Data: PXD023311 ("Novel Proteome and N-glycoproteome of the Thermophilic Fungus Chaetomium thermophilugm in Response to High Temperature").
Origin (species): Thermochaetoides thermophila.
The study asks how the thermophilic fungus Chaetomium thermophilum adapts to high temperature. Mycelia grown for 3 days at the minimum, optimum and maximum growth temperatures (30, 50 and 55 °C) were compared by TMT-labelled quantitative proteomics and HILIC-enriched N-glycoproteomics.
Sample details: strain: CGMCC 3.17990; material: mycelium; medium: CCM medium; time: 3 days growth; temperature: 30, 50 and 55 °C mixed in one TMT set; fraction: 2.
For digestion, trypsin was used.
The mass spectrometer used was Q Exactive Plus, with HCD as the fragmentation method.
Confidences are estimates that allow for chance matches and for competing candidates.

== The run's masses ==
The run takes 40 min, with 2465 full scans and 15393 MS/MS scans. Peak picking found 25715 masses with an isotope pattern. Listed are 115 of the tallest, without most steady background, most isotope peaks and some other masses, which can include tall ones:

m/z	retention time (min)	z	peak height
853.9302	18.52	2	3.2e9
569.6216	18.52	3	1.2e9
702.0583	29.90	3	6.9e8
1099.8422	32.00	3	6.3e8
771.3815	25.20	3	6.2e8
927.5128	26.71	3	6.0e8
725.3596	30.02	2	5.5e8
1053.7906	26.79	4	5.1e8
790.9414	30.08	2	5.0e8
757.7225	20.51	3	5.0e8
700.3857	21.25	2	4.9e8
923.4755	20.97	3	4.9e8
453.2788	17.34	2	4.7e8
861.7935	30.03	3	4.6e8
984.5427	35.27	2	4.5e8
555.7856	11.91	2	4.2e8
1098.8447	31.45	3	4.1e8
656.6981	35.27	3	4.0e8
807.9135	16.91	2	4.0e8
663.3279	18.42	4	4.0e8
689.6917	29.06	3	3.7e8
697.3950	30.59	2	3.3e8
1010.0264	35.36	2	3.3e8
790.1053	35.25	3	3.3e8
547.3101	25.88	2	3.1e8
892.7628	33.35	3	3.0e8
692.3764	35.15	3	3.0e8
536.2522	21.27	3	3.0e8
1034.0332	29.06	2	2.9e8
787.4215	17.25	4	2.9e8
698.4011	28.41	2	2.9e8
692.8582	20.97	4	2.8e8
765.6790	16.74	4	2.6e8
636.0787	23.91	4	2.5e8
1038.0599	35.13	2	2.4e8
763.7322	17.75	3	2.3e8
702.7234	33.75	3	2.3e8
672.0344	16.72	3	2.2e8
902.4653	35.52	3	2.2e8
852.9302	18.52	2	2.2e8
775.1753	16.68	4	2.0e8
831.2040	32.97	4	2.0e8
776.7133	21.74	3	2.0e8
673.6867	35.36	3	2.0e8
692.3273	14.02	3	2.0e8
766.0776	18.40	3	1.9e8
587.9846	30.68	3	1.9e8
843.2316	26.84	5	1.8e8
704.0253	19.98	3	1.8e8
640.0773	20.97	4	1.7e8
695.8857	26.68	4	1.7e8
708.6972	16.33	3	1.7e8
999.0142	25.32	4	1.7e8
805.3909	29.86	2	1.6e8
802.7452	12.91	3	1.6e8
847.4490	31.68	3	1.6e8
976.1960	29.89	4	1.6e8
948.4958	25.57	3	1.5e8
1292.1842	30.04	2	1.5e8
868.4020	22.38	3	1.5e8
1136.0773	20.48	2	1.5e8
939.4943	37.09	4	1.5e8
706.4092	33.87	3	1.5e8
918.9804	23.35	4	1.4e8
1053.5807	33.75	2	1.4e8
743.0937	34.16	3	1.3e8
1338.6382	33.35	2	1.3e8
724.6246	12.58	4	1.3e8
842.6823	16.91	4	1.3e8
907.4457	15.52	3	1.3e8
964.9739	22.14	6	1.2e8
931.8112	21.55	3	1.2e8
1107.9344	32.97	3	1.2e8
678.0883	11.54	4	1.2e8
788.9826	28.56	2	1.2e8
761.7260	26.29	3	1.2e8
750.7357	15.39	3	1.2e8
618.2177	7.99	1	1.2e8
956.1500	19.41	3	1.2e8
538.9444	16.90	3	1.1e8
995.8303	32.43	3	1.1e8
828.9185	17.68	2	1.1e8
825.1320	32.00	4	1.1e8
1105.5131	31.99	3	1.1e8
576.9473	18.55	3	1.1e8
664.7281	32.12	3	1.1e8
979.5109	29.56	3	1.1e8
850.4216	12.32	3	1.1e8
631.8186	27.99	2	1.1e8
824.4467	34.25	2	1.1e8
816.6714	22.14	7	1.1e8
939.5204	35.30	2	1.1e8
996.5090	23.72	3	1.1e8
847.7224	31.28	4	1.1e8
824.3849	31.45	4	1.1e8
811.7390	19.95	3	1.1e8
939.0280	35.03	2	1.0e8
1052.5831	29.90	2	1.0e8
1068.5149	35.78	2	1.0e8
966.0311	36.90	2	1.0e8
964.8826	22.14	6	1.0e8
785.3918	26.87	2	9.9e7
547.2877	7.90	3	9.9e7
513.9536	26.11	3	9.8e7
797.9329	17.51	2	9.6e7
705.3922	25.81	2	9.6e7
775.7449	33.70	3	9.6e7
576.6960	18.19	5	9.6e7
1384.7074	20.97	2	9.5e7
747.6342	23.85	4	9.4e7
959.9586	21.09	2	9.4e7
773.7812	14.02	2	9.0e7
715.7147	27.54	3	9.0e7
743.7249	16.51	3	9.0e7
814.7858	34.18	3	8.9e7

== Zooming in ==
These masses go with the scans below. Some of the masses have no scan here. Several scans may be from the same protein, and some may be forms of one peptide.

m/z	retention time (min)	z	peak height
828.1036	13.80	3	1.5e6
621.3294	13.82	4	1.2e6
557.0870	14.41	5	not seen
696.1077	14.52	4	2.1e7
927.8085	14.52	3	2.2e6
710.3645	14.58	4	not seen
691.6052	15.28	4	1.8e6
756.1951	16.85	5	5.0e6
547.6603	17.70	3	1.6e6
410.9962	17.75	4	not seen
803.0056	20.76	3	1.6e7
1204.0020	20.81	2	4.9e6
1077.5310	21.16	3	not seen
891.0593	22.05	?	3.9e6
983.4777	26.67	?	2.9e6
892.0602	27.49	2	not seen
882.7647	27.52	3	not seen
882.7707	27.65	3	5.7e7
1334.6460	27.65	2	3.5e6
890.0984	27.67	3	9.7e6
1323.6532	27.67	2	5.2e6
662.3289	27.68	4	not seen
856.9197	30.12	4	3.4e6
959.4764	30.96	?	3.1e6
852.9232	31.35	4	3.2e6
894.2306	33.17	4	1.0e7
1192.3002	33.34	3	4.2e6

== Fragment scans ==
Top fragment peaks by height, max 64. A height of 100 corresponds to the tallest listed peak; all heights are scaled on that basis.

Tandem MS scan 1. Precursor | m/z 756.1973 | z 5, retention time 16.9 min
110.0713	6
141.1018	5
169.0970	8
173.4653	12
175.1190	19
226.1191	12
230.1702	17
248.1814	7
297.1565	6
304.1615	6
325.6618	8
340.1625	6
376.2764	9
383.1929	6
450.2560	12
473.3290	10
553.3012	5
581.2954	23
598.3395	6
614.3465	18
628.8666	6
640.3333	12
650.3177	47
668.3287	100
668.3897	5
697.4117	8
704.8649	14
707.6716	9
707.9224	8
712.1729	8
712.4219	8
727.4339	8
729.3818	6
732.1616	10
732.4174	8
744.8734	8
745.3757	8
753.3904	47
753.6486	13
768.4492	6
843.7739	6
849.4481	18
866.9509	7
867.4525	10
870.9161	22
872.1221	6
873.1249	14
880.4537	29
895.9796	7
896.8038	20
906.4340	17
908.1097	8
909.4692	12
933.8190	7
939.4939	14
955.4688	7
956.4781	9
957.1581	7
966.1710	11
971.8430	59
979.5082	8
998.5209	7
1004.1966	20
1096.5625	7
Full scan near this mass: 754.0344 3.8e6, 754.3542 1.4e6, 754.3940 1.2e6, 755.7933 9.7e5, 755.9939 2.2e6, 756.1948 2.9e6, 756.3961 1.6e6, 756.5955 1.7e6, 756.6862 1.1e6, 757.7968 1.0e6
Interpretation: (tmt)-YGMSPPPQAAPTRPHPQNLPPTSSRPPPSPTER isolated at M+2
P(correct): 99%
Peak annotations:
110.0713  imm(H)
141.1018  int(AP-CO)
169.0970  int(AP)
175.1190  y1
226.1191  int(PQ)
230.1702  cleaved tag
297.1565  int(PQA)
304.1615  y2
340.1625  int(PQN)
383.1929  int(PPTS)
450.2560  b2
553.3012  a3
581.2954  b3
640.3333  a4
650.3177  b4-H2O
668.3287  b4
704.8649  y13 2+
744.8734  y14-NH3 2+
745.3757  y14-NH3 2+ isotope
753.3904  y14 2+
849.4481  y23 3+
866.9509  y16 2+
867.4525  y16 2+ isotope
873.1249  y24 3+
880.4537  y8
896.8038  y25 3+
909.4692  b15 2+
939.4939  y26 3+
971.8430  y27 3+
979.5082  y18 2+
1004.1966  y28 3+
1096.5625  y20 2+

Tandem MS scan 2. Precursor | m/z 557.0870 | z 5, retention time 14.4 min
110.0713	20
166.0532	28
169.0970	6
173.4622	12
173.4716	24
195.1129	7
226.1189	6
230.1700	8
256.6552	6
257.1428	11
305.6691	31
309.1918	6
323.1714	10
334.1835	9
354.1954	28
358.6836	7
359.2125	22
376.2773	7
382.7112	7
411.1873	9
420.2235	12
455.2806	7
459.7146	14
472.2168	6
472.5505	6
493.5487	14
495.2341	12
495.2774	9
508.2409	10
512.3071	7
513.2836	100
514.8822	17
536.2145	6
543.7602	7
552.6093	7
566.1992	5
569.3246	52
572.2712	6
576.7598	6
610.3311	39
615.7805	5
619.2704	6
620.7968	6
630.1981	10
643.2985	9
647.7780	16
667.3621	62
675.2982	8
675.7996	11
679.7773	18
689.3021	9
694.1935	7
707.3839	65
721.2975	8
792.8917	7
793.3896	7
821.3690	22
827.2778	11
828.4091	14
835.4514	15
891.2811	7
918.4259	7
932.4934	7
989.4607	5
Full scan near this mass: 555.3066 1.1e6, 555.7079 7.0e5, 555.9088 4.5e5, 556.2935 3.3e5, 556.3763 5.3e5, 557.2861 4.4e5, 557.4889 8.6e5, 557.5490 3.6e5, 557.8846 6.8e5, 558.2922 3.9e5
Interpretation: (tmt)-EPGPGPAPSQYHHAPPPQPPPGPSR
P(correct): 90%
Peak annotations:
110.0713  imm(H)
169.0970  int(PA)
195.1129  int(PP)
226.1189  int(PQ)
230.1700  cleaved tag
257.1428  y5 2+
305.6691  y6 2+
323.1714  int(PPQ)
354.1954  y7 2+
359.2125  b1
420.2235  int(PPPQ)
495.2774  b3-H2O
513.2836  b3
552.6093  b14 3+
667.3621  b5
707.3839  y7
792.8917  b13 2+
793.3896  b13 2+ isotope
828.4091  b14 2+
835.4514  b7

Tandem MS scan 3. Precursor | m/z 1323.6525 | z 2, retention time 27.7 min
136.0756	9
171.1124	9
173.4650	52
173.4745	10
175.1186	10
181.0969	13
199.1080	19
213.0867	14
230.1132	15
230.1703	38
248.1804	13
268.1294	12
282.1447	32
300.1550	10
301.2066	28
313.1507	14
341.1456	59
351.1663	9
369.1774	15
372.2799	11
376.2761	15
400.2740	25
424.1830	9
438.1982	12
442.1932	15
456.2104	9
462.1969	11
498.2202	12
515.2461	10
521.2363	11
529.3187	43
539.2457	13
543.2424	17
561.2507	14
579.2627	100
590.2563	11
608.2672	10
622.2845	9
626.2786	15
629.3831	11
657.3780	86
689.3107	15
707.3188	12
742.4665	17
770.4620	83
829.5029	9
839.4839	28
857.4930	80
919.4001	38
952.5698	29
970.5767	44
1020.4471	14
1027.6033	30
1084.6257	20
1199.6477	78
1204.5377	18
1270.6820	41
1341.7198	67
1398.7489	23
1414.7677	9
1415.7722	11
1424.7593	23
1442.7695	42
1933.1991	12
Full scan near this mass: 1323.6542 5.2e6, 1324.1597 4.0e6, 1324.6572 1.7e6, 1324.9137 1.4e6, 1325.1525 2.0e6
Interpretation: (tmt)-AVEQLSLGGDAATPSTPDQPTTSSS
P(correct): 99%
Peak annotations:
171.1124  int(LG)
181.0969  int(TP-H2O)
199.1080  int(TP)
213.0867  int(PD)
230.1703  cleaved tag
282.1447  int(PTT-H2O)
300.1550  int(PTT)
301.2066  b1
341.1456  int(PDQ)
372.2799  a2
400.2740  b2
438.1982  int(PDQP)
442.1932  int(TPDQ)
498.2202  int(PSTPD)
529.3187  b3
539.2457  int(PDQPT)
561.2507  y6-H2O
579.2627  y6
626.2786  int(PSTPDQ)
629.3831  a4
657.3780  b4
689.3107  y7-H2O
707.3188  y7
742.4665  a5
770.4620  b5
829.5029  a6
839.4839  b6-H2O
857.4930  b6
919.4001  y9
952.5698  b7-H2O
970.5767  b7
1020.4471  y10
1027.6033  b8
1084.6257  b9
1199.6477  b10
1204.5377  y12
1270.6820  b11
1341.7198  b12
1414.7677  a13
1415.7722  a13 isotope
1424.7593  b13-H2O
1442.7695  b13

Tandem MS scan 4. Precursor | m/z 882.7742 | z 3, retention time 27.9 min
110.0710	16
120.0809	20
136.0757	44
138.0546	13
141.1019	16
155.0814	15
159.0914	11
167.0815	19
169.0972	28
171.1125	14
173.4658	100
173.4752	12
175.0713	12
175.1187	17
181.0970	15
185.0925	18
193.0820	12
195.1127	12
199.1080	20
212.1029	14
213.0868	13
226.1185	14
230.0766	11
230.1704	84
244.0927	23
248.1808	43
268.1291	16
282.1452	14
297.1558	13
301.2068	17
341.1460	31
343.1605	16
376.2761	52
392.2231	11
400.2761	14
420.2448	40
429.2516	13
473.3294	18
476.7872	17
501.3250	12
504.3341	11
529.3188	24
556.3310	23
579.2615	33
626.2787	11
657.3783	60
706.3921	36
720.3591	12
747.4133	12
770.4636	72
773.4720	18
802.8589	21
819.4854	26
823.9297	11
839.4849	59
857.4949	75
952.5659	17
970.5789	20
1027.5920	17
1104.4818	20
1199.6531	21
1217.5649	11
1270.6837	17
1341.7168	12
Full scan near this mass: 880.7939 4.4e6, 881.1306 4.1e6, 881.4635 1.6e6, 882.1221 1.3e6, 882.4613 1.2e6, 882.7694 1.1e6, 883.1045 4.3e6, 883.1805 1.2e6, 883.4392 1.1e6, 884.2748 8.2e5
Same neutral mass as scan 3, at another charge and at about the same time. The peaks in common include that scan's b5, b6, b7, b8, b10, b11, b12 and y6.
Interpretation: (tmt)-AVEQLSLGGDAATPSTPDQPTTSSS
P(correct): 99%
Peak annotations:
175.0713  y2-H2O
193.0820  y2
230.0766  int(GGD)
230.1704  cleaved tag
244.0927  int(GDA)
301.2068  b1
341.1460  int(PDQ)
343.1605  int(LGGD)
400.2761  b2
501.3250  a3
529.3188  b3
579.2615  y6
626.2787  int(PSTPDQ)
657.3783  b4
770.4636  b5
839.4849  b6-H2O
857.4949  b6
952.5659  b7-H2O
970.5789  b7
1027.5920  b8
1199.6531  b10
1270.6837  b11
1341.7168  b12

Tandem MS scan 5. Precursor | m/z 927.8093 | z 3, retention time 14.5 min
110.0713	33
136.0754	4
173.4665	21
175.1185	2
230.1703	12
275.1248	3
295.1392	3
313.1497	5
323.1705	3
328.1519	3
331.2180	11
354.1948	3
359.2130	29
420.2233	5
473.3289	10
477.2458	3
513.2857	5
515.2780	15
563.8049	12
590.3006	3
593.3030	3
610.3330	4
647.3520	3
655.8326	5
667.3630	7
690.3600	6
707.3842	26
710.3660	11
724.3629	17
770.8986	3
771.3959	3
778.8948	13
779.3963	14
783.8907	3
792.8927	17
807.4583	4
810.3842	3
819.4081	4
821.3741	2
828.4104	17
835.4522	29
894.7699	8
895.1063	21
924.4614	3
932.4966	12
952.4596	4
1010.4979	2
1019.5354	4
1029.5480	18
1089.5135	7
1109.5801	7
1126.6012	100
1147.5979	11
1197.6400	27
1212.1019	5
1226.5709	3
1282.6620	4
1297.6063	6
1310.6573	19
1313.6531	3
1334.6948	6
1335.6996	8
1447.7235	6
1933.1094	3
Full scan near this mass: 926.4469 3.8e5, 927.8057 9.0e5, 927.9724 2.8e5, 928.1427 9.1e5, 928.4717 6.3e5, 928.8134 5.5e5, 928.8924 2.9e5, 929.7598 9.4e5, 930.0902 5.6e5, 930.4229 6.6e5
Same neutral mass as scan 2, at another charge and at about the same time. Shared peaks include scan 2's b1, b3, b5, b7, b13 2+, b14 2+, y7 and y7 2+.
Interpretation: (tmt)-EPGPGPAPSQYHHAPPPQPPPGPSR
P(correct): 99%
Peak annotations:
110.0713  imm(H)
136.0754  imm(Y)
175.1185  y1
230.1703  cleaved tag
275.1248  int(HH)
295.1392  int(PSQ-H2O)
313.1497  int(PSQ)
323.1705  int(PPQ)
331.2180  a1
354.1948  y7 2+
359.2130  b1
420.2233  int(PPPQ)
477.2458  int(PGPGPA)
513.2857  b3
515.2780  y10 2+
563.8049  y11 2+
593.3030  y6-NH3
667.3630  b5
690.3600  y7-NH3
707.3842  y7
724.3629  b12 2+
783.8907  b13-H2O 2+
792.8927  b13 2+
807.4583  a7
819.4081  b14-H2O 2+
828.4104  b14 2+
835.4522  b7
932.4966  b8
1019.5354  b9
1029.5480  y10
1109.5801  y11-NH3
1126.6012  y11
1147.5979  b10
1197.6400  y12
1212.1019  b22 2+
1282.6620  a11
1310.6573  b11
1334.6948  y13
1335.6996  y13 isotope
1447.7235  b12

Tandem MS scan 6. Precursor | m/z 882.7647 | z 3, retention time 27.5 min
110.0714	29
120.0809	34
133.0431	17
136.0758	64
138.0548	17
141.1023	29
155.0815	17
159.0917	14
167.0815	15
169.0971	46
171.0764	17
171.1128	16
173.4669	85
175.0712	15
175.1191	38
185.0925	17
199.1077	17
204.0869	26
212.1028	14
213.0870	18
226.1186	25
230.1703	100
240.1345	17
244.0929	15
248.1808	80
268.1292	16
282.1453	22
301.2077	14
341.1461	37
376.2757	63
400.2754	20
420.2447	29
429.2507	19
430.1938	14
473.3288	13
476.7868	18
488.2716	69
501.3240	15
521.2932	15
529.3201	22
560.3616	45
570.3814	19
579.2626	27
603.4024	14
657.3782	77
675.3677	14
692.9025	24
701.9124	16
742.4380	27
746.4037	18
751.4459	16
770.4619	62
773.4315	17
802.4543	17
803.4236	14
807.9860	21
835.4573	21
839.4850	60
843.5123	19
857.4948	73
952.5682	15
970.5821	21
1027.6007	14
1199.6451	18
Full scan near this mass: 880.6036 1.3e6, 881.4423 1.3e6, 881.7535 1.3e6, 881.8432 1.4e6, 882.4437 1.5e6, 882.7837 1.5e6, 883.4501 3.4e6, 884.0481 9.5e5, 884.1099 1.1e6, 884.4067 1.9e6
The same neutral mass as scan 3, at another charge and at about the same time. Shared peaks include scan 3's b3, b4, b5, b6, b7, b8, b10 and y6.
Interpretation: (tmt)-AVEQLSLGGDAATPSTPDQPTTSSS
P(correct): 90%
Peak annotations:
175.0712  y2-H2O
230.1703  cleaved tag
244.0929  int(GDA)
301.2077  b1
341.1461  int(PDQ)
400.2754  b2
501.3240  a3
529.3201  b3
579.2626  y6
657.3782  b4
770.4619  b5
839.4850  b6-H2O
857.4948  b6
952.5682  b7-H2O
970.5821  b7
1027.6007  b8
1199.6451  b10

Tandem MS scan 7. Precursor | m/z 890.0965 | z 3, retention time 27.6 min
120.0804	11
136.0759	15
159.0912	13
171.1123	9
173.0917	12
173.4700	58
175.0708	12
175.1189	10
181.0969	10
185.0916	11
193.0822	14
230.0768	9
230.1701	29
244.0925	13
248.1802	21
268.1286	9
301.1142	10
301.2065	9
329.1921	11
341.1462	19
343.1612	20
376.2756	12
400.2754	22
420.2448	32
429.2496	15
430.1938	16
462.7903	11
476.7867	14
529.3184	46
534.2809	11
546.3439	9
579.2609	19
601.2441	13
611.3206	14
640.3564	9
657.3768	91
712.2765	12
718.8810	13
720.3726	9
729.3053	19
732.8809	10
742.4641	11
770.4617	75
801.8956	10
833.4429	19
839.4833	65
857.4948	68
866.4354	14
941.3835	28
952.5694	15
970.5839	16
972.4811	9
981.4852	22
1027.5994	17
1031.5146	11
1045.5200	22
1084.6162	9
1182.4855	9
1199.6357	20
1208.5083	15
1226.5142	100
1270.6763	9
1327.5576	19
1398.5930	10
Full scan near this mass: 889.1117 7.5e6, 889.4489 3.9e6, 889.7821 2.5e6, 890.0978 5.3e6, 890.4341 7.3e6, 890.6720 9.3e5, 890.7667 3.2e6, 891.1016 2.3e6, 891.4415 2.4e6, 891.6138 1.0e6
Against scan 4, the neutral mass is about 21.97 Da heavier. Shared peaks include scan 4's b5, b6, b7, b8, b10, b11, y2 and y6.
Interpretation: (tmt)-AVEQLSLGGDAATPSTPDQPTTSSS plus a sodium ion in place of a proton (+21.982 Da), site not determined
P(correct): 90%
Peak annotations:
171.1123  int(LG)
173.0917  int(AT)
175.0708  y2-H2O
185.0916  int(PS)
193.0822  y2
230.0768  int(GGD)
230.1701  cleaved tag
244.0925  int(GDA)
301.1142  int(GGDA)
301.2065  b1
343.1612  int(LGGD)
400.2754  b2
529.3184  b3
579.2609  y6
640.3564  b4-NH3
657.3768  b4
742.4641  a5
770.4617  b5
839.4833  b6-H2O
857.4948  b6
941.3835  y9
952.5694  b7-H2O
970.5839  b7
1027.5994  b8
1084.6162  b9
1199.6357  b10
1208.5083  y12-H2O
1226.5142  y12
1270.6763  b11
1327.5576  y13
1398.5930  y14

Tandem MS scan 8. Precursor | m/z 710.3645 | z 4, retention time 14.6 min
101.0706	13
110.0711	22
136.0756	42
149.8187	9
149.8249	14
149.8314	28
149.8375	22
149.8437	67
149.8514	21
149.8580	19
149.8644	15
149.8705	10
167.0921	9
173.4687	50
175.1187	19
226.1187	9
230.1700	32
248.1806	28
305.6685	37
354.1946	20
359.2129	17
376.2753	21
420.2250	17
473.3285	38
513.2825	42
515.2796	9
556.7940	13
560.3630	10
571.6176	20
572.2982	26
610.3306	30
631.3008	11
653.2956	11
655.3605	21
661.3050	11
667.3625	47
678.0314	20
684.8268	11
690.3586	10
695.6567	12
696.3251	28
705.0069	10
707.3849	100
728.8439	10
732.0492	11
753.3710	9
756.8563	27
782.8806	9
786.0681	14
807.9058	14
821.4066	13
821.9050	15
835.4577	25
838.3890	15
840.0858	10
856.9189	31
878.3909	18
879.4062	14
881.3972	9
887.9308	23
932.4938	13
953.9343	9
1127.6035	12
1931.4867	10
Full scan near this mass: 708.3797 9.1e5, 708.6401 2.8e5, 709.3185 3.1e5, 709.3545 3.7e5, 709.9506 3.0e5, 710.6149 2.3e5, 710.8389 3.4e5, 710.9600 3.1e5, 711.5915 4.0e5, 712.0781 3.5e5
Interpretation: (tmt)-EPGPGPAPSQYHH(cam)APPPQPPPGPSR
P(correct): 40%
Close rivals: (tmt)-EPGPGPAPSQYH(cam)HAPPPQPPPGPSR (prob. 35%)
These differ only in where the modification sits.
Peak annotations (best match):
101.0706  imm(Q)
110.0711  imm(H)
136.0756  imm(Y)
175.1187  y1
226.1187  int(GPA)
230.1700  cleaved tag
305.6685  y6 2+
354.1946  y7 2+
359.2129  b1
420.2250  int(PPPQ)
513.2825  b3
515.2796  y10 2+
571.6176  b14 3+
610.3306  b4
667.3625  b5
690.3586  y7-NH3
707.3849  y7
821.4066  b13 2+
821.9050  b13 2+ isotope
835.4577  b7
856.9189  b14 2+
932.4938  b8

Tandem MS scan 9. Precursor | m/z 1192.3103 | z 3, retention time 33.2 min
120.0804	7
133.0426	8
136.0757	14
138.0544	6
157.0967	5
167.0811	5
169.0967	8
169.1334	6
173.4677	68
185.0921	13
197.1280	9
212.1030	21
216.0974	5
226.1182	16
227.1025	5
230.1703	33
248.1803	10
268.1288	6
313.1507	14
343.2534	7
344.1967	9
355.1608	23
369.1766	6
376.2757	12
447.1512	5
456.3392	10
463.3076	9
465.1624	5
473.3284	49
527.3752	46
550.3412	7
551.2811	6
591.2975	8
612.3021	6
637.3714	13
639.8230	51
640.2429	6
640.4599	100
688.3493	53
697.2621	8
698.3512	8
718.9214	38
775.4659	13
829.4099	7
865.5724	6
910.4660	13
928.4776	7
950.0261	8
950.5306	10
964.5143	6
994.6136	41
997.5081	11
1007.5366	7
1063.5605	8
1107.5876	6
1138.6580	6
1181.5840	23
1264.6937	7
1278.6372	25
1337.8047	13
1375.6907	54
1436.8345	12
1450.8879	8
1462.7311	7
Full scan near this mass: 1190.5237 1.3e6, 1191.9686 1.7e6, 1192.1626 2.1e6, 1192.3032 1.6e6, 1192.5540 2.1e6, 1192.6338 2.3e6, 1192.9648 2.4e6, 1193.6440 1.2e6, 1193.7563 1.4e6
Interpretation: (tmt)-LIAIPQEPVFLPSTTSTSSPPPSSGSESSSK(tmt) isolated at M+1
P(correct): 99%
Peak annotations:
120.0804  imm(F)
157.0967  int(PS-CO)
167.0811  int(PS-H2O)
169.1334  int(PV-CO)
185.0921  int(PS)
197.1280  int(PV)
226.1182  int(PQ)
227.1025  int(EP)
230.1703  cleaved tag
343.2534  b1
344.1967  int(PVF)
355.1608  int(PQE)
369.1766  int(SSPP)
376.2757  y1
456.3392  b2
463.3076  y2
527.3752  b3
550.3412  y3
551.2811  int(PQEPV)
591.2975  y10 2+
637.3714  y4
639.8230  y11 2+
640.4599  b4
688.3493  y12 2+
698.3512  int(PQEPVF)
865.5724  b6
910.4660  y7
994.6136  b7
997.5081  y8
1181.5840  y10
1278.6372  y11
1337.8047  b10
1375.6907  y12
1450.8879  b11
1462.7311  y13

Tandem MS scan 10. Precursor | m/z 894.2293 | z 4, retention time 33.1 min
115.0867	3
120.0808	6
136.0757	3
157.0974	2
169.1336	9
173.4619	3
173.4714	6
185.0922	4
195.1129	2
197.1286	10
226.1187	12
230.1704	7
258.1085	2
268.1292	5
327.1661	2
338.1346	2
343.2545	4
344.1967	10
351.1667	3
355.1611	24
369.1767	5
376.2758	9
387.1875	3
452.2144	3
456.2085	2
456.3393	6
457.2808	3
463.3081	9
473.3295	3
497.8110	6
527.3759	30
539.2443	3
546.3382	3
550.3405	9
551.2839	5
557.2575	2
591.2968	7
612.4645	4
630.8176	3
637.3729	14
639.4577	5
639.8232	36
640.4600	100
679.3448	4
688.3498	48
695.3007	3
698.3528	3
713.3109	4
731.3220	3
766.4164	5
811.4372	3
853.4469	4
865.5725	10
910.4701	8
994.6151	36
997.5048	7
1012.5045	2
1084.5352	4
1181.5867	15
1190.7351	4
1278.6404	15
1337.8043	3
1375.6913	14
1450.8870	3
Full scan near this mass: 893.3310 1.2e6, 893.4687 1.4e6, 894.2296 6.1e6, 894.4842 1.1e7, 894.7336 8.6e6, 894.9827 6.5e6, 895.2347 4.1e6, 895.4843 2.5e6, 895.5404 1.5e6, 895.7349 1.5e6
Interpretation: (tmt)-LIAIPQEPVFLPSTTSTSSPPPSSGSESSSK(tmt)
P(correct): 99%
Peak annotations:
120.0808  imm(F)
157.0974  int(PS-CO)
169.1336  int(PV-CO)
185.0922  int(PS)
195.1129  int(PP)
197.1286  int(PV)
226.1187  int(PQ)
230.1704  cleaved tag
258.1085  int(QE)
343.2545  b1
344.1967  int(PVF)
355.1611  int(PQE)
369.1767  int(SSPP)
376.2758  y1
387.1875  int(PSTT)
452.2144  int(PQEP)
456.3393  b2
457.2808  int(PVFL)
463.3081  y2
527.3759  b3
550.3405  y3
551.2839  int(PQEPV)
591.2968  y10 2+
612.4645  a4
630.8176  y11-H2O 2+
637.3729  y4
639.8232  y11 2+
640.4600  b4
679.3448  y12-H2O 2+
688.3498  y12 2+
698.3528  int(PQEPVF)
766.4164  y5
853.4469  y6
865.5725  b6
910.4701  y7
994.6151  b7
997.5048  y8
1084.5352  y9
1181.5867  y10
1190.7351  b9
1278.6404  y11
1337.8043  b10
1375.6913  y12
1450.8870  b11

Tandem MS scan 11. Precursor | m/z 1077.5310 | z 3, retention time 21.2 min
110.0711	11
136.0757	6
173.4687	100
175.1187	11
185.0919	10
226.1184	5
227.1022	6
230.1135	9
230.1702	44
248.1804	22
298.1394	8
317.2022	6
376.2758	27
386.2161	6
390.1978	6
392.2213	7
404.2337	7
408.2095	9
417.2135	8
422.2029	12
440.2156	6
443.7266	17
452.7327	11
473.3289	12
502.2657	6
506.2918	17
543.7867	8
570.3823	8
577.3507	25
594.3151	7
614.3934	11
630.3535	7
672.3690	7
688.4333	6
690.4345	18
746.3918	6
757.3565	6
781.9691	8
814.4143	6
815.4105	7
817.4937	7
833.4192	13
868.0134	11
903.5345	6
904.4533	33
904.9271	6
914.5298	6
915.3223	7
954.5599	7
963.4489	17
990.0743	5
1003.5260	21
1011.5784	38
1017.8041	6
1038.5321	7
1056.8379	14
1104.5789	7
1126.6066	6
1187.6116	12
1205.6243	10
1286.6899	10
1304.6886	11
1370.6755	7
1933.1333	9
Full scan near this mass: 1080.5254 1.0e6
Interpretation: (tmt)-SSPSTGSAVTTVPEAEEDEDPSHLSNK(tmt) isolated at M+1
P(correct): 99%
Peak annotations:
110.0711  imm(H)
185.0919  int(SP)
227.1022  int(PE)
230.1702  cleaved tag
298.1394  int(PEA)
317.2022  b1
376.2758  y1
404.2337  b2
506.2918  y7 2+
577.3507  y3
690.4345  y4
746.3918  b6
815.4105  b7-H2O
833.4192  b7
904.4533  b8
914.5298  y6
963.4489  y15 2+
1003.5260  b9
1011.5784  y7
1104.5789  b10
1126.6066  y8
1187.6116  b11-H2O
1205.6243  b11
1286.6899  b12-H2O
1304.6886  b12
1370.6755  y10

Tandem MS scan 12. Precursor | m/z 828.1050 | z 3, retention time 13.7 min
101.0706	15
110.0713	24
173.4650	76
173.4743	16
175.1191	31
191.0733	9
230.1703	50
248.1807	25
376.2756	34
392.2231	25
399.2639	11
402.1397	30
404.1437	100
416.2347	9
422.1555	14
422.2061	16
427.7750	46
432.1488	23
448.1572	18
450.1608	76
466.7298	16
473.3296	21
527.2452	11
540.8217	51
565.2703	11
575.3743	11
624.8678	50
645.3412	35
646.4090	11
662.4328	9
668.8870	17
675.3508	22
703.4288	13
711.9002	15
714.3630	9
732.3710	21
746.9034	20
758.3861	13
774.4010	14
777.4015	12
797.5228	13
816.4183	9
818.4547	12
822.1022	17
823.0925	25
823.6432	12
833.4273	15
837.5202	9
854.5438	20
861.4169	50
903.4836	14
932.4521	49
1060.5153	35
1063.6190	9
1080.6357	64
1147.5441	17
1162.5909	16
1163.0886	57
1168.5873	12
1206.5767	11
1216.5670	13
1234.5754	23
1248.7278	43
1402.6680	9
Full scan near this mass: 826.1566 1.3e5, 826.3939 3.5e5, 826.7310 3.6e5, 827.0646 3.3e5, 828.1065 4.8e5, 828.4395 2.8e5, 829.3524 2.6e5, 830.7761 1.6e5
Interpretation: (tmt)-GETQSEAQSSPAPEGPPAK(tmt)R
P(correct): 99%
Peak annotations:
101.0706  imm(Q)
175.1191  y1
230.1703  cleaved tag
399.2639  y5 2+
416.2347  b2
427.7750  y6 2+
540.8217  y8 2+
624.8678  y10 2+
645.3412  b4
711.9002  y12 2+
714.3630  b5-H2O
732.3710  b5
797.5228  y5
822.1022  parent-H2O 3+
837.5202  y6-NH3
854.5438  y6
861.4169  b6
932.4521  b7
1060.5153  b8
1063.6190  y8-NH3
1080.6357  y8
1147.5441  b9
1206.5767  a10
1216.5670  b10-H2O
1234.5754  b10
1248.7278  y10
1402.6680  b12

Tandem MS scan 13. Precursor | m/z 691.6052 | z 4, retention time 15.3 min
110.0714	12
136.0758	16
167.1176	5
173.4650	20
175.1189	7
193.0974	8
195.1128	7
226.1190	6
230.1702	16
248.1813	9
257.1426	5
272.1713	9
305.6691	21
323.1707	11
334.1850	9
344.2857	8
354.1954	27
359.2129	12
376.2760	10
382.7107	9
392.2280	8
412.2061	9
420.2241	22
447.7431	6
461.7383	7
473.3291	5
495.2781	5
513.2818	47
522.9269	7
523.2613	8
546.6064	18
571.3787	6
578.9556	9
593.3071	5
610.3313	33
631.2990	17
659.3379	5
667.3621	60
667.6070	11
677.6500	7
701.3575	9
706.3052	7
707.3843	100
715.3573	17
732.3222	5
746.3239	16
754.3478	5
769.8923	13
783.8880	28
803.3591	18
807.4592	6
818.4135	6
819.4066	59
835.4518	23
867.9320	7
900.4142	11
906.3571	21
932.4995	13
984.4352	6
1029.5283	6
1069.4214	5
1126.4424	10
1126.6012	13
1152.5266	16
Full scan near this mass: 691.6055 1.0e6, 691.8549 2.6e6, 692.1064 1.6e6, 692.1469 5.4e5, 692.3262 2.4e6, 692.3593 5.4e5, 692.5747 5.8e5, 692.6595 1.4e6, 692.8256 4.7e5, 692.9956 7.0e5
Relative to scan 2, the neutral mass is about 18.01 Da lighter. The peaks in common include scan 2's b1, b3, b5, b7, y5 2+, y6 2+, y7 and y7 2+. Shifted by that mass, divided by the ion's charge: that scan's b13 2+ to 783.8880, b14 2+ to 819.4066, b14 3+ to 546.6064.
Interpretation: (tmt)-EPGPGPAPS(-h2o)QYHHAPPPQPPPGPSR
P(correct): 80%
Peak annotations:
110.0714  imm(H)
136.0758  imm(Y)
167.1176  int(PP-CO)
175.1189  y1
195.1128  int(PP)
226.1190  int(PQ)
230.1702  cleaved tag
257.1426  y5 2+
305.6691  y6 2+
323.1707  int(PPQ)
354.1954  y7 2+
359.2129  b1
420.2241  int(PPPQ)
495.2781  b3-H2O
513.2818  b3
522.9269  b13 3+
523.2613  b13 3+ isotope
546.6064  b14 3+
578.9556  b15 3+
593.3071  y6-NH3
659.3379  y13-NH3 2+
667.3621  b5
707.3843  y7
715.3573  b12 2+
732.3222  int(PS(-h2o)QYHH)
783.8880  b13 2+
807.4592  a7
818.4135  y8-NH3
819.4066  b14 2+
835.4518  b7
867.9320  b15 2+
932.4995  b8
1126.6012  y11

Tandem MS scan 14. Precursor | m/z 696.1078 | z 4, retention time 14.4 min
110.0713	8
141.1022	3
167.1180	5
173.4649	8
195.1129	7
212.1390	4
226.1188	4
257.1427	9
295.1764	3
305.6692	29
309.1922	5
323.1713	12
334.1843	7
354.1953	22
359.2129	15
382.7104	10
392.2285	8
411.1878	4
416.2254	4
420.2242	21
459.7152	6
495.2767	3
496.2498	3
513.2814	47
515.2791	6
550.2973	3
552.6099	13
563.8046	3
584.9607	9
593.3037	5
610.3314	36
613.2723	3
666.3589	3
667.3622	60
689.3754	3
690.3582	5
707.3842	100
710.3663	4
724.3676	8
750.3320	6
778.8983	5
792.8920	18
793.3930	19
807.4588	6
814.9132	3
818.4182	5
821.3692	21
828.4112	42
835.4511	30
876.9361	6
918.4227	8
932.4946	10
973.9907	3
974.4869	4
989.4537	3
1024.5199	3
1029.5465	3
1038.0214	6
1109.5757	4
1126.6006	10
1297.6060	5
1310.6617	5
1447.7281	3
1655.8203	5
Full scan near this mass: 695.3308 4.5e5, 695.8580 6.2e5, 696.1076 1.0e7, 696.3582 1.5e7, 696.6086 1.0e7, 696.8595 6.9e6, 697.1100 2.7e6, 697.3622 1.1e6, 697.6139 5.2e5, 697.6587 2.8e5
The same neutral mass as scan 2, in a different charge state and at about the same time. The peaks in common include scan 2's b7, b13 2+, b14 2+, b14 3+, y5 2+, y6 2+, y7 and y7 2+.
Interpretation: (tmt)-EPGPGPAPSQYHHAPPPQPPPGPSR
P(correct): 99%
Peak annotations:
110.0713  imm(H)
167.1180  int(PP-CO)
195.1129  int(PP)
226.1188  int(PQ)
257.1427  y5 2+
305.6692  y6 2+
323.1713  int(PPQ)
354.1953  y7 2+
359.2129  b1
416.2254  y4
420.2242  int(PPPQ)
495.2767  b3-H2O
496.2498  y5-NH3
515.2791  y10 2+
552.6099  b14 3+
563.8046  y11 2+
584.9607  b15 3+
593.3037  y6-NH3
613.2723  int(PSQYH)
667.3622  b5
689.3754  y7-H2O
690.3582  y7-NH3
707.3842  y7
724.3676  b12 2+
750.3320  int(PSQYHH)
792.8920  b13 2+
793.3930  b13 2+ isotope
807.4588  a7
818.4182  y8-NH3
828.4112  b14 2+
835.4511  b7
876.9361  b15 2+
973.9907  b17 2+
974.4869  b17 2+ isotope
1029.5465  y10
1038.0214  b18 2+
1109.5757  y11-NH3
1126.6006  y11
1310.6617  b11
1447.7281  b12
1655.8203  b14

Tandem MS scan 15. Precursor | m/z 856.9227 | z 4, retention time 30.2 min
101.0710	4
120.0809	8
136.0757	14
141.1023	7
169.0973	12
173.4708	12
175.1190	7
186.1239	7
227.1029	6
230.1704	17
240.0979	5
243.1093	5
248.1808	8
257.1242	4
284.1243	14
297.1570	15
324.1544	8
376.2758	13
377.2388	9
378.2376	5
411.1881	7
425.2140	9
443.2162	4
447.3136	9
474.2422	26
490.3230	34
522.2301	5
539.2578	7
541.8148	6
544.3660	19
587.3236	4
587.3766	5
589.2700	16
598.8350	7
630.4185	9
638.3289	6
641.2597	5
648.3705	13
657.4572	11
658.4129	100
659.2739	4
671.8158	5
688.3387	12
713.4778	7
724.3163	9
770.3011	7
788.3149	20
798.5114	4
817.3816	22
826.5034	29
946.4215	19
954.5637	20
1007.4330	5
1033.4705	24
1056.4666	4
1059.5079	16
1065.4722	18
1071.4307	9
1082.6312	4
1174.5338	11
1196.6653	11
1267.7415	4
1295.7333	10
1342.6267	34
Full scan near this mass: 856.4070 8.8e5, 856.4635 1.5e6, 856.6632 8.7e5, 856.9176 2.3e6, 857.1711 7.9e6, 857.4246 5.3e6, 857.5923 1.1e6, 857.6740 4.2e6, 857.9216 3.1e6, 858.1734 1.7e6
Interpretation: (tmt)-FLPAPAQQNVPPESM(ox)TEPADLEEVDNANR
P(correct): 99%
Peak annotations:
101.0710  imm(Q)
120.0809  imm(F)
141.1023  int(PA-CO)
169.0973  int(PA)
175.1190  y1
227.1029  int(PE)
230.1704  cleaved tag
243.1093  int(QN)
257.1242  int(QQ)
284.1243  int(PAD)
297.1570  int(PAQ)
324.1544  int(PPE)
377.2388  b1
411.1881  int(PPES)
425.2140  int(PAQQ)
474.2422  y4
490.3230  b2
539.2578  int(PAQQN)
587.3766  b3
589.2700  y5
630.4185  a4
638.3289  int(PAQQNV)
658.4129  b4
659.2739  int(PPESM(ox)T)
671.8158  y12 2+
688.3387  y6
798.5114  a6
817.3816  y7
826.5034  b6
946.4215  y8
954.5637  b7
1033.4705  y19-CH4SO 2+
1056.4666  y19-H2O 2+
1059.5079  y9
1065.4722  y19 2+
1082.6312  b8
1174.5338  y10
1196.6653  b9
1267.7415  a10
1295.7333  b10
1342.6267  y12

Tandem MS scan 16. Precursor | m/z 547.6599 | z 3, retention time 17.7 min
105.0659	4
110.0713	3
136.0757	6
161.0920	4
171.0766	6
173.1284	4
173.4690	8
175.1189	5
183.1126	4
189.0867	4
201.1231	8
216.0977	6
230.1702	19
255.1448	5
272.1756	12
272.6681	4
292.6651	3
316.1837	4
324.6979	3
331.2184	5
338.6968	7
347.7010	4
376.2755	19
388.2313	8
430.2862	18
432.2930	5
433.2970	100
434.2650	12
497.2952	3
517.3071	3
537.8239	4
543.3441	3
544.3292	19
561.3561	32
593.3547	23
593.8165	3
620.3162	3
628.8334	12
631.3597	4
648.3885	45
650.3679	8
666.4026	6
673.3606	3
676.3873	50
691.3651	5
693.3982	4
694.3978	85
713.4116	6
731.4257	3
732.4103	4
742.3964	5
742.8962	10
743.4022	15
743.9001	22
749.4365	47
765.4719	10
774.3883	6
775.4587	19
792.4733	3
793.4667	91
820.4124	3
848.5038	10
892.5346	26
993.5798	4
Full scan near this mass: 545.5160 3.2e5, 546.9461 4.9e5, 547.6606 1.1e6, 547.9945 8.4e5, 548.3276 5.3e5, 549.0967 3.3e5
Interpretation: (tmt)-TVYTVVTSQGK(tmt)
P(correct): 99%
Peak annotations:
136.0757  imm(Y)
161.0920  int(TS-CO)
171.0766  int(TS-H2O)
173.1284  int(TV-CO)
183.1126  int(TV-H2O)
189.0867  int(TS)
201.1231  int(TV)
216.0977  int(SQ)
230.1702  cleaved tag
272.6681  y3-NH3 2+
316.1837  y4-NH3 2+
324.6979  y4 2+
331.2184  b1
376.2755  y1
430.2862  b2
433.2970  y2
543.3441  y3-H2O
544.3292  y3-NH3
561.3561  y3
593.3547  b3
631.3597  y4-NH3
648.3885  y4
666.4026  a4
676.3873  b4-H2O
694.3978  b4
731.4257  y5-H2O
732.4103  y5-NH3
749.4365  y5
765.4719  a5
775.4587  b5-H2O
793.4667  b5
848.5038  y6
892.5346  b6
993.5798  b7

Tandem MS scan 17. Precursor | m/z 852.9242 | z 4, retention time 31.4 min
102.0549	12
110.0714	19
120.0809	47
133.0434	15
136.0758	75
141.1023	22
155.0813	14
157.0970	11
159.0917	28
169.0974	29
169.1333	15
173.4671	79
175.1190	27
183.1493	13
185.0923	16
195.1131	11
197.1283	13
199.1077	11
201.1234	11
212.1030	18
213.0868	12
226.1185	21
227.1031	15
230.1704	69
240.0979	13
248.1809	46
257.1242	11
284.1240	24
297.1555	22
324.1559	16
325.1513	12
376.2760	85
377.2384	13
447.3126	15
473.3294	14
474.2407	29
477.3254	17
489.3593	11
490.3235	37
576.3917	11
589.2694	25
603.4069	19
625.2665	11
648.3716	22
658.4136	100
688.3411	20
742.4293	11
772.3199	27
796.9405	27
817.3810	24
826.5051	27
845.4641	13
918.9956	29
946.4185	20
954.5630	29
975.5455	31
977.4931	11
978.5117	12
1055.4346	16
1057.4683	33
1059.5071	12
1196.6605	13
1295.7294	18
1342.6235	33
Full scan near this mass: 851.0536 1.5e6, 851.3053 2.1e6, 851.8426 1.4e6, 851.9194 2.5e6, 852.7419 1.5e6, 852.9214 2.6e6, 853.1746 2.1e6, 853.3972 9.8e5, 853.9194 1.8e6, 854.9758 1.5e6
Against scan 15, the neutral mass is about 15.99 Da lighter. Recurring here: scan 15's y1, y4, y5, y6, y7, y8, y9 and y12. Moved by the same mass, divided by the ion's charge: scan 15's y19 2+ to 1057.4683.
Interpretation: (tmt)-FLPAPAQQNVPPESMTEPADLEEVDNANR
P(correct): 99%
Peak annotations:
102.0549  imm(E)
120.0809  imm(F)
175.1190  y1
230.1704  cleaved tag
284.1240  int(PAD)
297.1555  int(PAQ)
324.1559  int(PPE)
377.2384  b1
474.2407  y4
490.3235  b2
589.2694  y5
658.4136  b4
688.3411  y6
817.3810  y7
826.5051  b6
946.4185  y8
954.5630  b7
1057.4683  y19 2+
1059.5071  y9
1196.6605  b9
1295.7294  b10
1342.6235  y12

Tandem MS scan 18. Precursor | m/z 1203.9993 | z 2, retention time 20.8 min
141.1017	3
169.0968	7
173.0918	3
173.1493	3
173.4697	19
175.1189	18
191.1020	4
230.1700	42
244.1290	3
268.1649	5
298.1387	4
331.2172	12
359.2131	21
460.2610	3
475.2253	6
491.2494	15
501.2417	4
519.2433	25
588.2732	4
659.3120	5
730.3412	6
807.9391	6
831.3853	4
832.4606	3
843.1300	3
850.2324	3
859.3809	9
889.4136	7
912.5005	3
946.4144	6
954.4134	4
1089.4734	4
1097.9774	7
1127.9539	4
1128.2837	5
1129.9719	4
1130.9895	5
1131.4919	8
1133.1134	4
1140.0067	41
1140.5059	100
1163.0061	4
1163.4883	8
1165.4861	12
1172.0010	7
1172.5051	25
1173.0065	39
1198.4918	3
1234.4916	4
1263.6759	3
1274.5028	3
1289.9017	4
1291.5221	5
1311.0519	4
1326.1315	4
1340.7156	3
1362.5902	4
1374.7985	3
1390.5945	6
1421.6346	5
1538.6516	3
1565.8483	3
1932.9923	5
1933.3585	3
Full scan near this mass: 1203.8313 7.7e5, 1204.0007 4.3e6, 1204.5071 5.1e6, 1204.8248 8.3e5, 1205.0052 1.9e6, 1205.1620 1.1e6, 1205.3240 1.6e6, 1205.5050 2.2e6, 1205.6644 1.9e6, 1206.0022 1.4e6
Interpretation: (tmt)-EC(cam)PNESC(cam)GAGVFM(ox)ASM(ox)QDR
P(correct): 99%
Peak annotations:
175.1189  y1
230.1700  cleaved tag
331.2172  a1
359.2131  b1
491.2494  a2
501.2417  y4-CH4SO
519.2433  b2
588.2732  y5-CH4SO
659.3120  y6-CH4SO
730.3412  b4
831.3853  a5
859.3809  b5
946.4144  b6
1172.0010  parent-CH4SO 2+
1274.5028  b10-NH3
1291.5221  b10
1362.5902  a11
1390.5945  b11

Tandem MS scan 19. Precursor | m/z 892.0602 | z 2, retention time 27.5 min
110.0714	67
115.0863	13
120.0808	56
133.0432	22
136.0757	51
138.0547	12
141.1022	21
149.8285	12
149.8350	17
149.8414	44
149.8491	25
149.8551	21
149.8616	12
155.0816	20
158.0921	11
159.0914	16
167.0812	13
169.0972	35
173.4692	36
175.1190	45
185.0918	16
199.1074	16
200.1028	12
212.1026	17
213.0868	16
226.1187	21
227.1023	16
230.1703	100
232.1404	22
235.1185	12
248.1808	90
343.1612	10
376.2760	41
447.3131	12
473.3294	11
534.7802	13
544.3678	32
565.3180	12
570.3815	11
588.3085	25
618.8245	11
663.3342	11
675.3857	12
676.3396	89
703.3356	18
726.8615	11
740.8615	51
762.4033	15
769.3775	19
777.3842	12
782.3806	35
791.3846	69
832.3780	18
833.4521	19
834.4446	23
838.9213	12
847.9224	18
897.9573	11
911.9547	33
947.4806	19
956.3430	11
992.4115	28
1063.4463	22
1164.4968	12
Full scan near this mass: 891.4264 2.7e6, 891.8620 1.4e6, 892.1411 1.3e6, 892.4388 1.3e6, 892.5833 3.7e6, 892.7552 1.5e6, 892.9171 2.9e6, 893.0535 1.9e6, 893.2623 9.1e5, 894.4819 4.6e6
Interpretation: no confident match

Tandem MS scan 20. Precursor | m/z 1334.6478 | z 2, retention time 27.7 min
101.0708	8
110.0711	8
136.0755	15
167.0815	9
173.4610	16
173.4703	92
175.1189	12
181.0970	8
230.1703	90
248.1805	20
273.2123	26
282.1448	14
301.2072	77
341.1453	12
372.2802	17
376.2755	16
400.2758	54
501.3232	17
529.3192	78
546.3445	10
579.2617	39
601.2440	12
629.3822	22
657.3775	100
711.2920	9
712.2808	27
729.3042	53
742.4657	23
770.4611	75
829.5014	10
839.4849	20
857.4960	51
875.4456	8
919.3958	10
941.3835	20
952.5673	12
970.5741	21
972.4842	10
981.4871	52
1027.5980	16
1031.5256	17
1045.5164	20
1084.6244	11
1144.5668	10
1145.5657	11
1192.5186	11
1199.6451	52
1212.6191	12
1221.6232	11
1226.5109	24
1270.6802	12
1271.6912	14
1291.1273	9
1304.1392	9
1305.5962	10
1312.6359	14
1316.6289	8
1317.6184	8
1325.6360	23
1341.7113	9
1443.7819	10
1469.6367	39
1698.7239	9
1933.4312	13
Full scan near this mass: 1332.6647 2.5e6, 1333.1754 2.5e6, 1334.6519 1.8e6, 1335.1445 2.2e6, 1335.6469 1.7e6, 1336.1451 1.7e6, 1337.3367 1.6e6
The same neutral mass as scan 7, in a different charge state and at about the same time. The peaks in common include scan 7's b7, b8, b9, b10, b11, y6, y9 and y12.
Interpretation: (tmt)-AVEQLSLGGDAATPSTPDQPTTSSS and a sodium ion in place of a proton (+21.982 Da), position not fixed by the fragments
P(correct): 90%
Peak annotations:
101.0708  imm(Q)
230.1703  cleaved tag
273.2123  a1
301.2072  b1
372.2802  a2
400.2758  b2
501.3232  a3
529.3192  b3
579.2617  y6
629.3822  a4
657.3775  b4
742.4657  a5
770.4611  b5
829.5014  a6
839.4849  b6-H2O
857.4960  b6
941.3835  y9
952.5673  b7-H2O
970.5741  b7
1027.5980  b8
1084.6244  b9
1199.6451  b10
1226.5109  y12
1270.6802  b11
1271.6912  b11 isotope
1325.6360  parent-H2O 2+
1341.7113  b12
1469.6367  y15

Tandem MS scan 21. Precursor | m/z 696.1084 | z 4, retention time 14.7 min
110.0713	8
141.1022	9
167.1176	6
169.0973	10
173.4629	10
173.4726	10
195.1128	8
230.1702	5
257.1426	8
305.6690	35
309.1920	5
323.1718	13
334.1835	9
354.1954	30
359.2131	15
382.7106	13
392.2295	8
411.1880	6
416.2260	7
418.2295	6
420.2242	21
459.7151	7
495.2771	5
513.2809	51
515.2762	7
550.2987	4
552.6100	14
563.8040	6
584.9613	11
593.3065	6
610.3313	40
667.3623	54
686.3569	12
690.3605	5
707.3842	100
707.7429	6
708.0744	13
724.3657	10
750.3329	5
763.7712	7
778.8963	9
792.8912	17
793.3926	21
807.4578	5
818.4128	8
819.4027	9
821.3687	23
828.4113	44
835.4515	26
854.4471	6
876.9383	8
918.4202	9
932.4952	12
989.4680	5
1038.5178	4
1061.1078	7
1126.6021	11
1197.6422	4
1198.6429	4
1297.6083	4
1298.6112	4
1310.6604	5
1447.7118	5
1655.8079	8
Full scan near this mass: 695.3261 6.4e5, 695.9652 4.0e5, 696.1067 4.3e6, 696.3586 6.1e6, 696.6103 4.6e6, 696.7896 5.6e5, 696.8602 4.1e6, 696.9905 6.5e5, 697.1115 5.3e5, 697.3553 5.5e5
Same neutral mass as scan 5, in a different charge state and at about the same time. Recurring here: that scan's b13 2+, b14 2+, y7, y7 2+, y10 2+, y11, y11 2+ and y12.
Interpretation: (tmt)-EPGPGPAPSQYHHAPPPQPPPGPSR
P(correct): 99%
Peak annotations:
110.0713  imm(H)
141.1022  int(PA-CO)
167.1176  int(PP-CO)
169.0973  int(PA)
195.1128  int(PP)
230.1702  cleaved tag
257.1426  y5 2+
305.6690  y6 2+
323.1718  int(PPQ)
354.1954  y7 2+
359.2131  b1
416.2260  y4
418.2295  y8 2+
420.2242  int(PPPQ)
495.2771  b3-H2O
515.2762  y10 2+
552.6100  b14 3+
563.8040  y11 2+
584.9613  b15 3+
593.3065  y6-NH3
667.3623  b5
690.3605  y7-NH3
707.3842  y7
724.3657  b12 2+
750.3329  int(PSQYHH)
792.8912  b13 2+
793.3926  b13 2+ isotope
807.4578  a7
818.4128  y8-NH3
819.4027  b14-H2O 2+
828.4113  b14 2+
835.4515  b7
876.9383  b15 2+
1126.6021  y11
1197.6422  y12
1198.6429  y12 isotope
1310.6604  b11
1447.7118  b12
1655.8079  b14

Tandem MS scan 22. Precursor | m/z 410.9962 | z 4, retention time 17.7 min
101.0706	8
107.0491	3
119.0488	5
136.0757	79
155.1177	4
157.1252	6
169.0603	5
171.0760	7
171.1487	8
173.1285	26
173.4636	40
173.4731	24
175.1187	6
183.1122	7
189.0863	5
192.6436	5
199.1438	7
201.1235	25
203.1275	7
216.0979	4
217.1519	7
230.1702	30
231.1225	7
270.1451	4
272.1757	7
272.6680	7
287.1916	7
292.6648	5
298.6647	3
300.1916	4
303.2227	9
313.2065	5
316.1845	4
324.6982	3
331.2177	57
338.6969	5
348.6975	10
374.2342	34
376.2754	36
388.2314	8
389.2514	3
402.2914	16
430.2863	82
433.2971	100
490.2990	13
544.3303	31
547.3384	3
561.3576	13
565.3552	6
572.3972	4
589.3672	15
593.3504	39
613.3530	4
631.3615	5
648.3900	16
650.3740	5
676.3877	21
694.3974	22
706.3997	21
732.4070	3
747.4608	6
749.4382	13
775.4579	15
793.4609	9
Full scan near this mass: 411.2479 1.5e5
The same neutral mass as scan 16, at another charge and at about the same time. Recurring here: scan 16's b4, b5, y1, y2, y3, y4, y4 2+ and y5.
Interpretation: (tmt)-TVYTVVTSQGK(tmt)
P(correct): 99%
Peak annotations:
101.0706  imm(Q)
136.0757  imm(Y)
171.0760  int(TS-H2O)
171.1487  int(VV-CO)
173.1285  int(TV-CO)
183.1122  int(TV-H2O)
189.0863  int(TS)
199.1438  int(VV)
201.1235  int(TV)
216.0979  int(SQ)
217.1519  y2 2+
230.1702  cleaved tag
272.6680  y3-NH3 2+
300.1916  int(TVV)
303.2227  a1
316.1845  y4-NH3 2+
324.6982  y4 2+
331.2177  b1
376.2754  y1
402.2914  a2
430.2863  b2
433.2971  y2
544.3303  y3-NH3
561.3576  y3
565.3552  a3
593.3504  b3
631.3615  y4-NH3
648.3900  y4
676.3877  b4-H2O
694.3974  b4
732.4070  y5-NH3
749.4382  y5
775.4579  b5-H2O
793.4609  b5

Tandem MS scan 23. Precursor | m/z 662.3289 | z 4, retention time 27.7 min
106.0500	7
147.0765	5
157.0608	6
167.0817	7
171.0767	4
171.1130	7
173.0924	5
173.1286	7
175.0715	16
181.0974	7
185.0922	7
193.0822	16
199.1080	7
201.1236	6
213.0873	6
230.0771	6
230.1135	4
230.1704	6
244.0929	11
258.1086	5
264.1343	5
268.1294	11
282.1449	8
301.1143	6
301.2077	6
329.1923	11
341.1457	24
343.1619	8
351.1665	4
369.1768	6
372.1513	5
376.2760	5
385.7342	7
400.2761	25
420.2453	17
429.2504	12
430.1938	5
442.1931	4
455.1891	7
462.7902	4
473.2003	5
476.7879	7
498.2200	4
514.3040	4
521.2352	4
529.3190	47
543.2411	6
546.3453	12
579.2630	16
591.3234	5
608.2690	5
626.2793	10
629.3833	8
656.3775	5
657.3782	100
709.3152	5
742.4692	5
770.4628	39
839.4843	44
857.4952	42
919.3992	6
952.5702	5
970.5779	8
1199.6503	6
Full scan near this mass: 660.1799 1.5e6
The same neutral mass as scan 3, at another charge and at about the same time. Recurring here: that scan's b3, b4, b5, b6, b7, b10, y6 and y9.
Interpretation: (tmt)-AVEQLSLGGDAATPSTPDQPTTSSS
P(correct): 99%
Peak annotations:
106.0500  y1
167.0817  int(PS-H2O)
171.1130  int(LG)
173.0924  int(AT)
173.1286  int(LS-CO)
175.0715  y2-H2O
181.0974  int(TP-H2O)
185.0922  int(PS)
193.0822  y2
199.1080  int(TP)
201.1236  int(LS)
213.0873  int(PD)
230.0771  int(GGD)
230.1135  int(EQ-CO)
230.1704  cleaved tag
244.0929  int(DQ)
258.1086  int(EQ)
301.1143  int(GGDA)
301.2077  b1
341.1457  int(PDQ)
343.1619  int(LGGD)
400.2761  b2
442.1931  int(TPDQ)
498.2200  int(PSTPD)
529.3190  b3
579.2630  y6
626.2793  int(PSTPDQ)
629.3833  a4
657.3782  b4
742.4692  a5
770.4628  b5
839.4843  b6-H2O
857.4952  b6
919.3992  y9
952.5702  b7-H2O
970.5779  b7
1199.6503  b10

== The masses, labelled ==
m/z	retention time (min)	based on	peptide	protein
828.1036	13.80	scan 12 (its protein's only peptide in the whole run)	(tmt)-GETQSEAQSSPAPEGPPAK(tmt)R	tRNA methyltransferase-like protein (G0SGP2) (rests on one peptide)
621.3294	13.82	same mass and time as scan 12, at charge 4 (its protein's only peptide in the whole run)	(tmt)-GETQSEAQSSPAPEGPPAK(tmt)R	tRNA methyltransferase-like protein (G0SGP2) (rests on one peptide)
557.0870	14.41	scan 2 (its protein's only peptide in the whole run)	(tmt)-EPGPGPAPSQYHHAPPPQPPPGPSR	Putative calcium ion binding protein (G0S0F1) (rests on one peptide)
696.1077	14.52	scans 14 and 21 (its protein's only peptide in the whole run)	(tmt)-EPGPGPAPSQYHHAPPPQPPPGPSR	Putative calcium ion binding protein (G0S0F1) (rests on one peptide)
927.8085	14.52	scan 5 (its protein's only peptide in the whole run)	(tmt)-EPGPGPAPSQYHHAPPPQPPPGPSR	Putative calcium ion binding protein (G0S0F1) (rests on one peptide)
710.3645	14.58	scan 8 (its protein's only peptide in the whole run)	(tmt)-EPGPGPAPSQYHH(cam)APPPQPPPGPSR (only a guess)	Putative calcium ion binding protein (G0S0F1), if the peptide is right (rests on one peptide)
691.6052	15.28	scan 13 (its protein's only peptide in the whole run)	(tmt)-EPGPGPAPS(-h2o)QYHHAPPPQPPPGPSR (uncertain)	Putative calcium ion binding protein (G0S0F1), if the peptide is right (rests on one peptide)
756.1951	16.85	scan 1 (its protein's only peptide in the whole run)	(tmt)-YGMSPPPQAAPTRPHPQNLPPTSSRPPPSPTER isolated at M+2	Putative calcium ion binding protein (G0S0F1) (rests on one peptide)
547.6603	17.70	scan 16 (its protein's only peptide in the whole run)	(tmt)-TVYTVVTSQGK(tmt)	VWFA domain-containing protein (G0S7Y5) (rests on one peptide)
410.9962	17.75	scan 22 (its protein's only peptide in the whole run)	(tmt)-TVYTVVTSQGK(tmt)	VWFA domain-containing protein (G0S7Y5) (rests on one peptide)
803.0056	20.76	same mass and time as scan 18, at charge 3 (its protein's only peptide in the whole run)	(tmt)-EC(cam)PNESC(cam)GAGVFM(ox)ASM(ox)QDR	40S ribosomal protein S27a-like protein (G0S2X5) (rests on one peptide)
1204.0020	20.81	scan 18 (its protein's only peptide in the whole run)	(tmt)-EC(cam)PNESC(cam)GAGVFM(ox)ASM(ox)QDR	40S ribosomal protein S27a-like protein (G0S2X5) (rests on one peptide)
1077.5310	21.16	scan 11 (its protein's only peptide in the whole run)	(tmt)-SSPSTGSAVTTVPEAEEDEDPSHLSNK(tmt) isolated at M+1	Mob1 family protein (G0S5I0) (rests on one peptide)
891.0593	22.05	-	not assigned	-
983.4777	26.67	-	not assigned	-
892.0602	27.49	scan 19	not assigned	-
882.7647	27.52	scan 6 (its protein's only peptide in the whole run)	(tmt)-AVEQLSLGGDAATPSTPDQPTTSSS	KOW domain-containing protein (G0S1H9) (rests on one peptide)
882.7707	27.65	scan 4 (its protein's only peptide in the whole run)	(tmt)-AVEQLSLGGDAATPSTPDQPTTSSS	KOW domain-containing protein (G0S1H9) (rests on one peptide)
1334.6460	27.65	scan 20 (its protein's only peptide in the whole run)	(tmt)-AVEQLSLGGDAATPSTPDQPTTSSS with a sodium ion in place of a proton (+21.982 Da) (unlocalised)	KOW domain-containing protein (G0S1H9) (rests on one peptide)
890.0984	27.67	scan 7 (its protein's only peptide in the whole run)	(tmt)-AVEQLSLGGDAATPSTPDQPTTSSS + a sodium ion in place of a proton (+21.982 Da) (site open)	KOW domain-containing protein (G0S1H9) (rests on one peptide)
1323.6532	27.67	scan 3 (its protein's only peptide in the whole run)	(tmt)-AVEQLSLGGDAATPSTPDQPTTSSS	KOW domain-containing protein (G0S1H9) (rests on one peptide)
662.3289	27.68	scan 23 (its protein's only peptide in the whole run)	(tmt)-AVEQLSLGGDAATPSTPDQPTTSSS	KOW domain-containing protein (G0S1H9) (rests on one peptide)
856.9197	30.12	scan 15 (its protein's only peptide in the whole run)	(tmt)-FLPAPAQQNVPPESM(ox)TEPADLEEVDNANR	Mitochondrial protein import protein mas5-like protein (G0SGQ5) (rests on one peptide)
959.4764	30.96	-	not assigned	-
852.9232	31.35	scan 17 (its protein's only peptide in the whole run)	(tmt)-FLPAPAQQNVPPESMTEPADLEEVDNANR	Mitochondrial protein import protein mas5-like protein (G0SGQ5) (rests on one peptide)
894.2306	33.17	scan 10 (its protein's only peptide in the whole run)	(tmt)-LIAIPQEPVFLPSTTSTSSPPPSSGSESSSK(tmt)	ATPase-like protein (G0SHA0) (rests on one peptide)
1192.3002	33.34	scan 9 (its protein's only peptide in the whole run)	(tmt)-LIAIPQEPVFLPSTTSTSSPPPSSGSESSSK(tmt) isolated at M+1	ATPase-like protein (G0SHA0) (rests on one peptide)

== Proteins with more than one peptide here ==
- Scans 1, 2, 5, 14 and 21: 2 peptides of Putative calcium ion binding protein (CTHT_0009800, G0S0F1, Chaetomium thermophilum). These scans cover residues 23-47 and 93-125 of its 297 residues. Scans 8 and 13 may belong here too.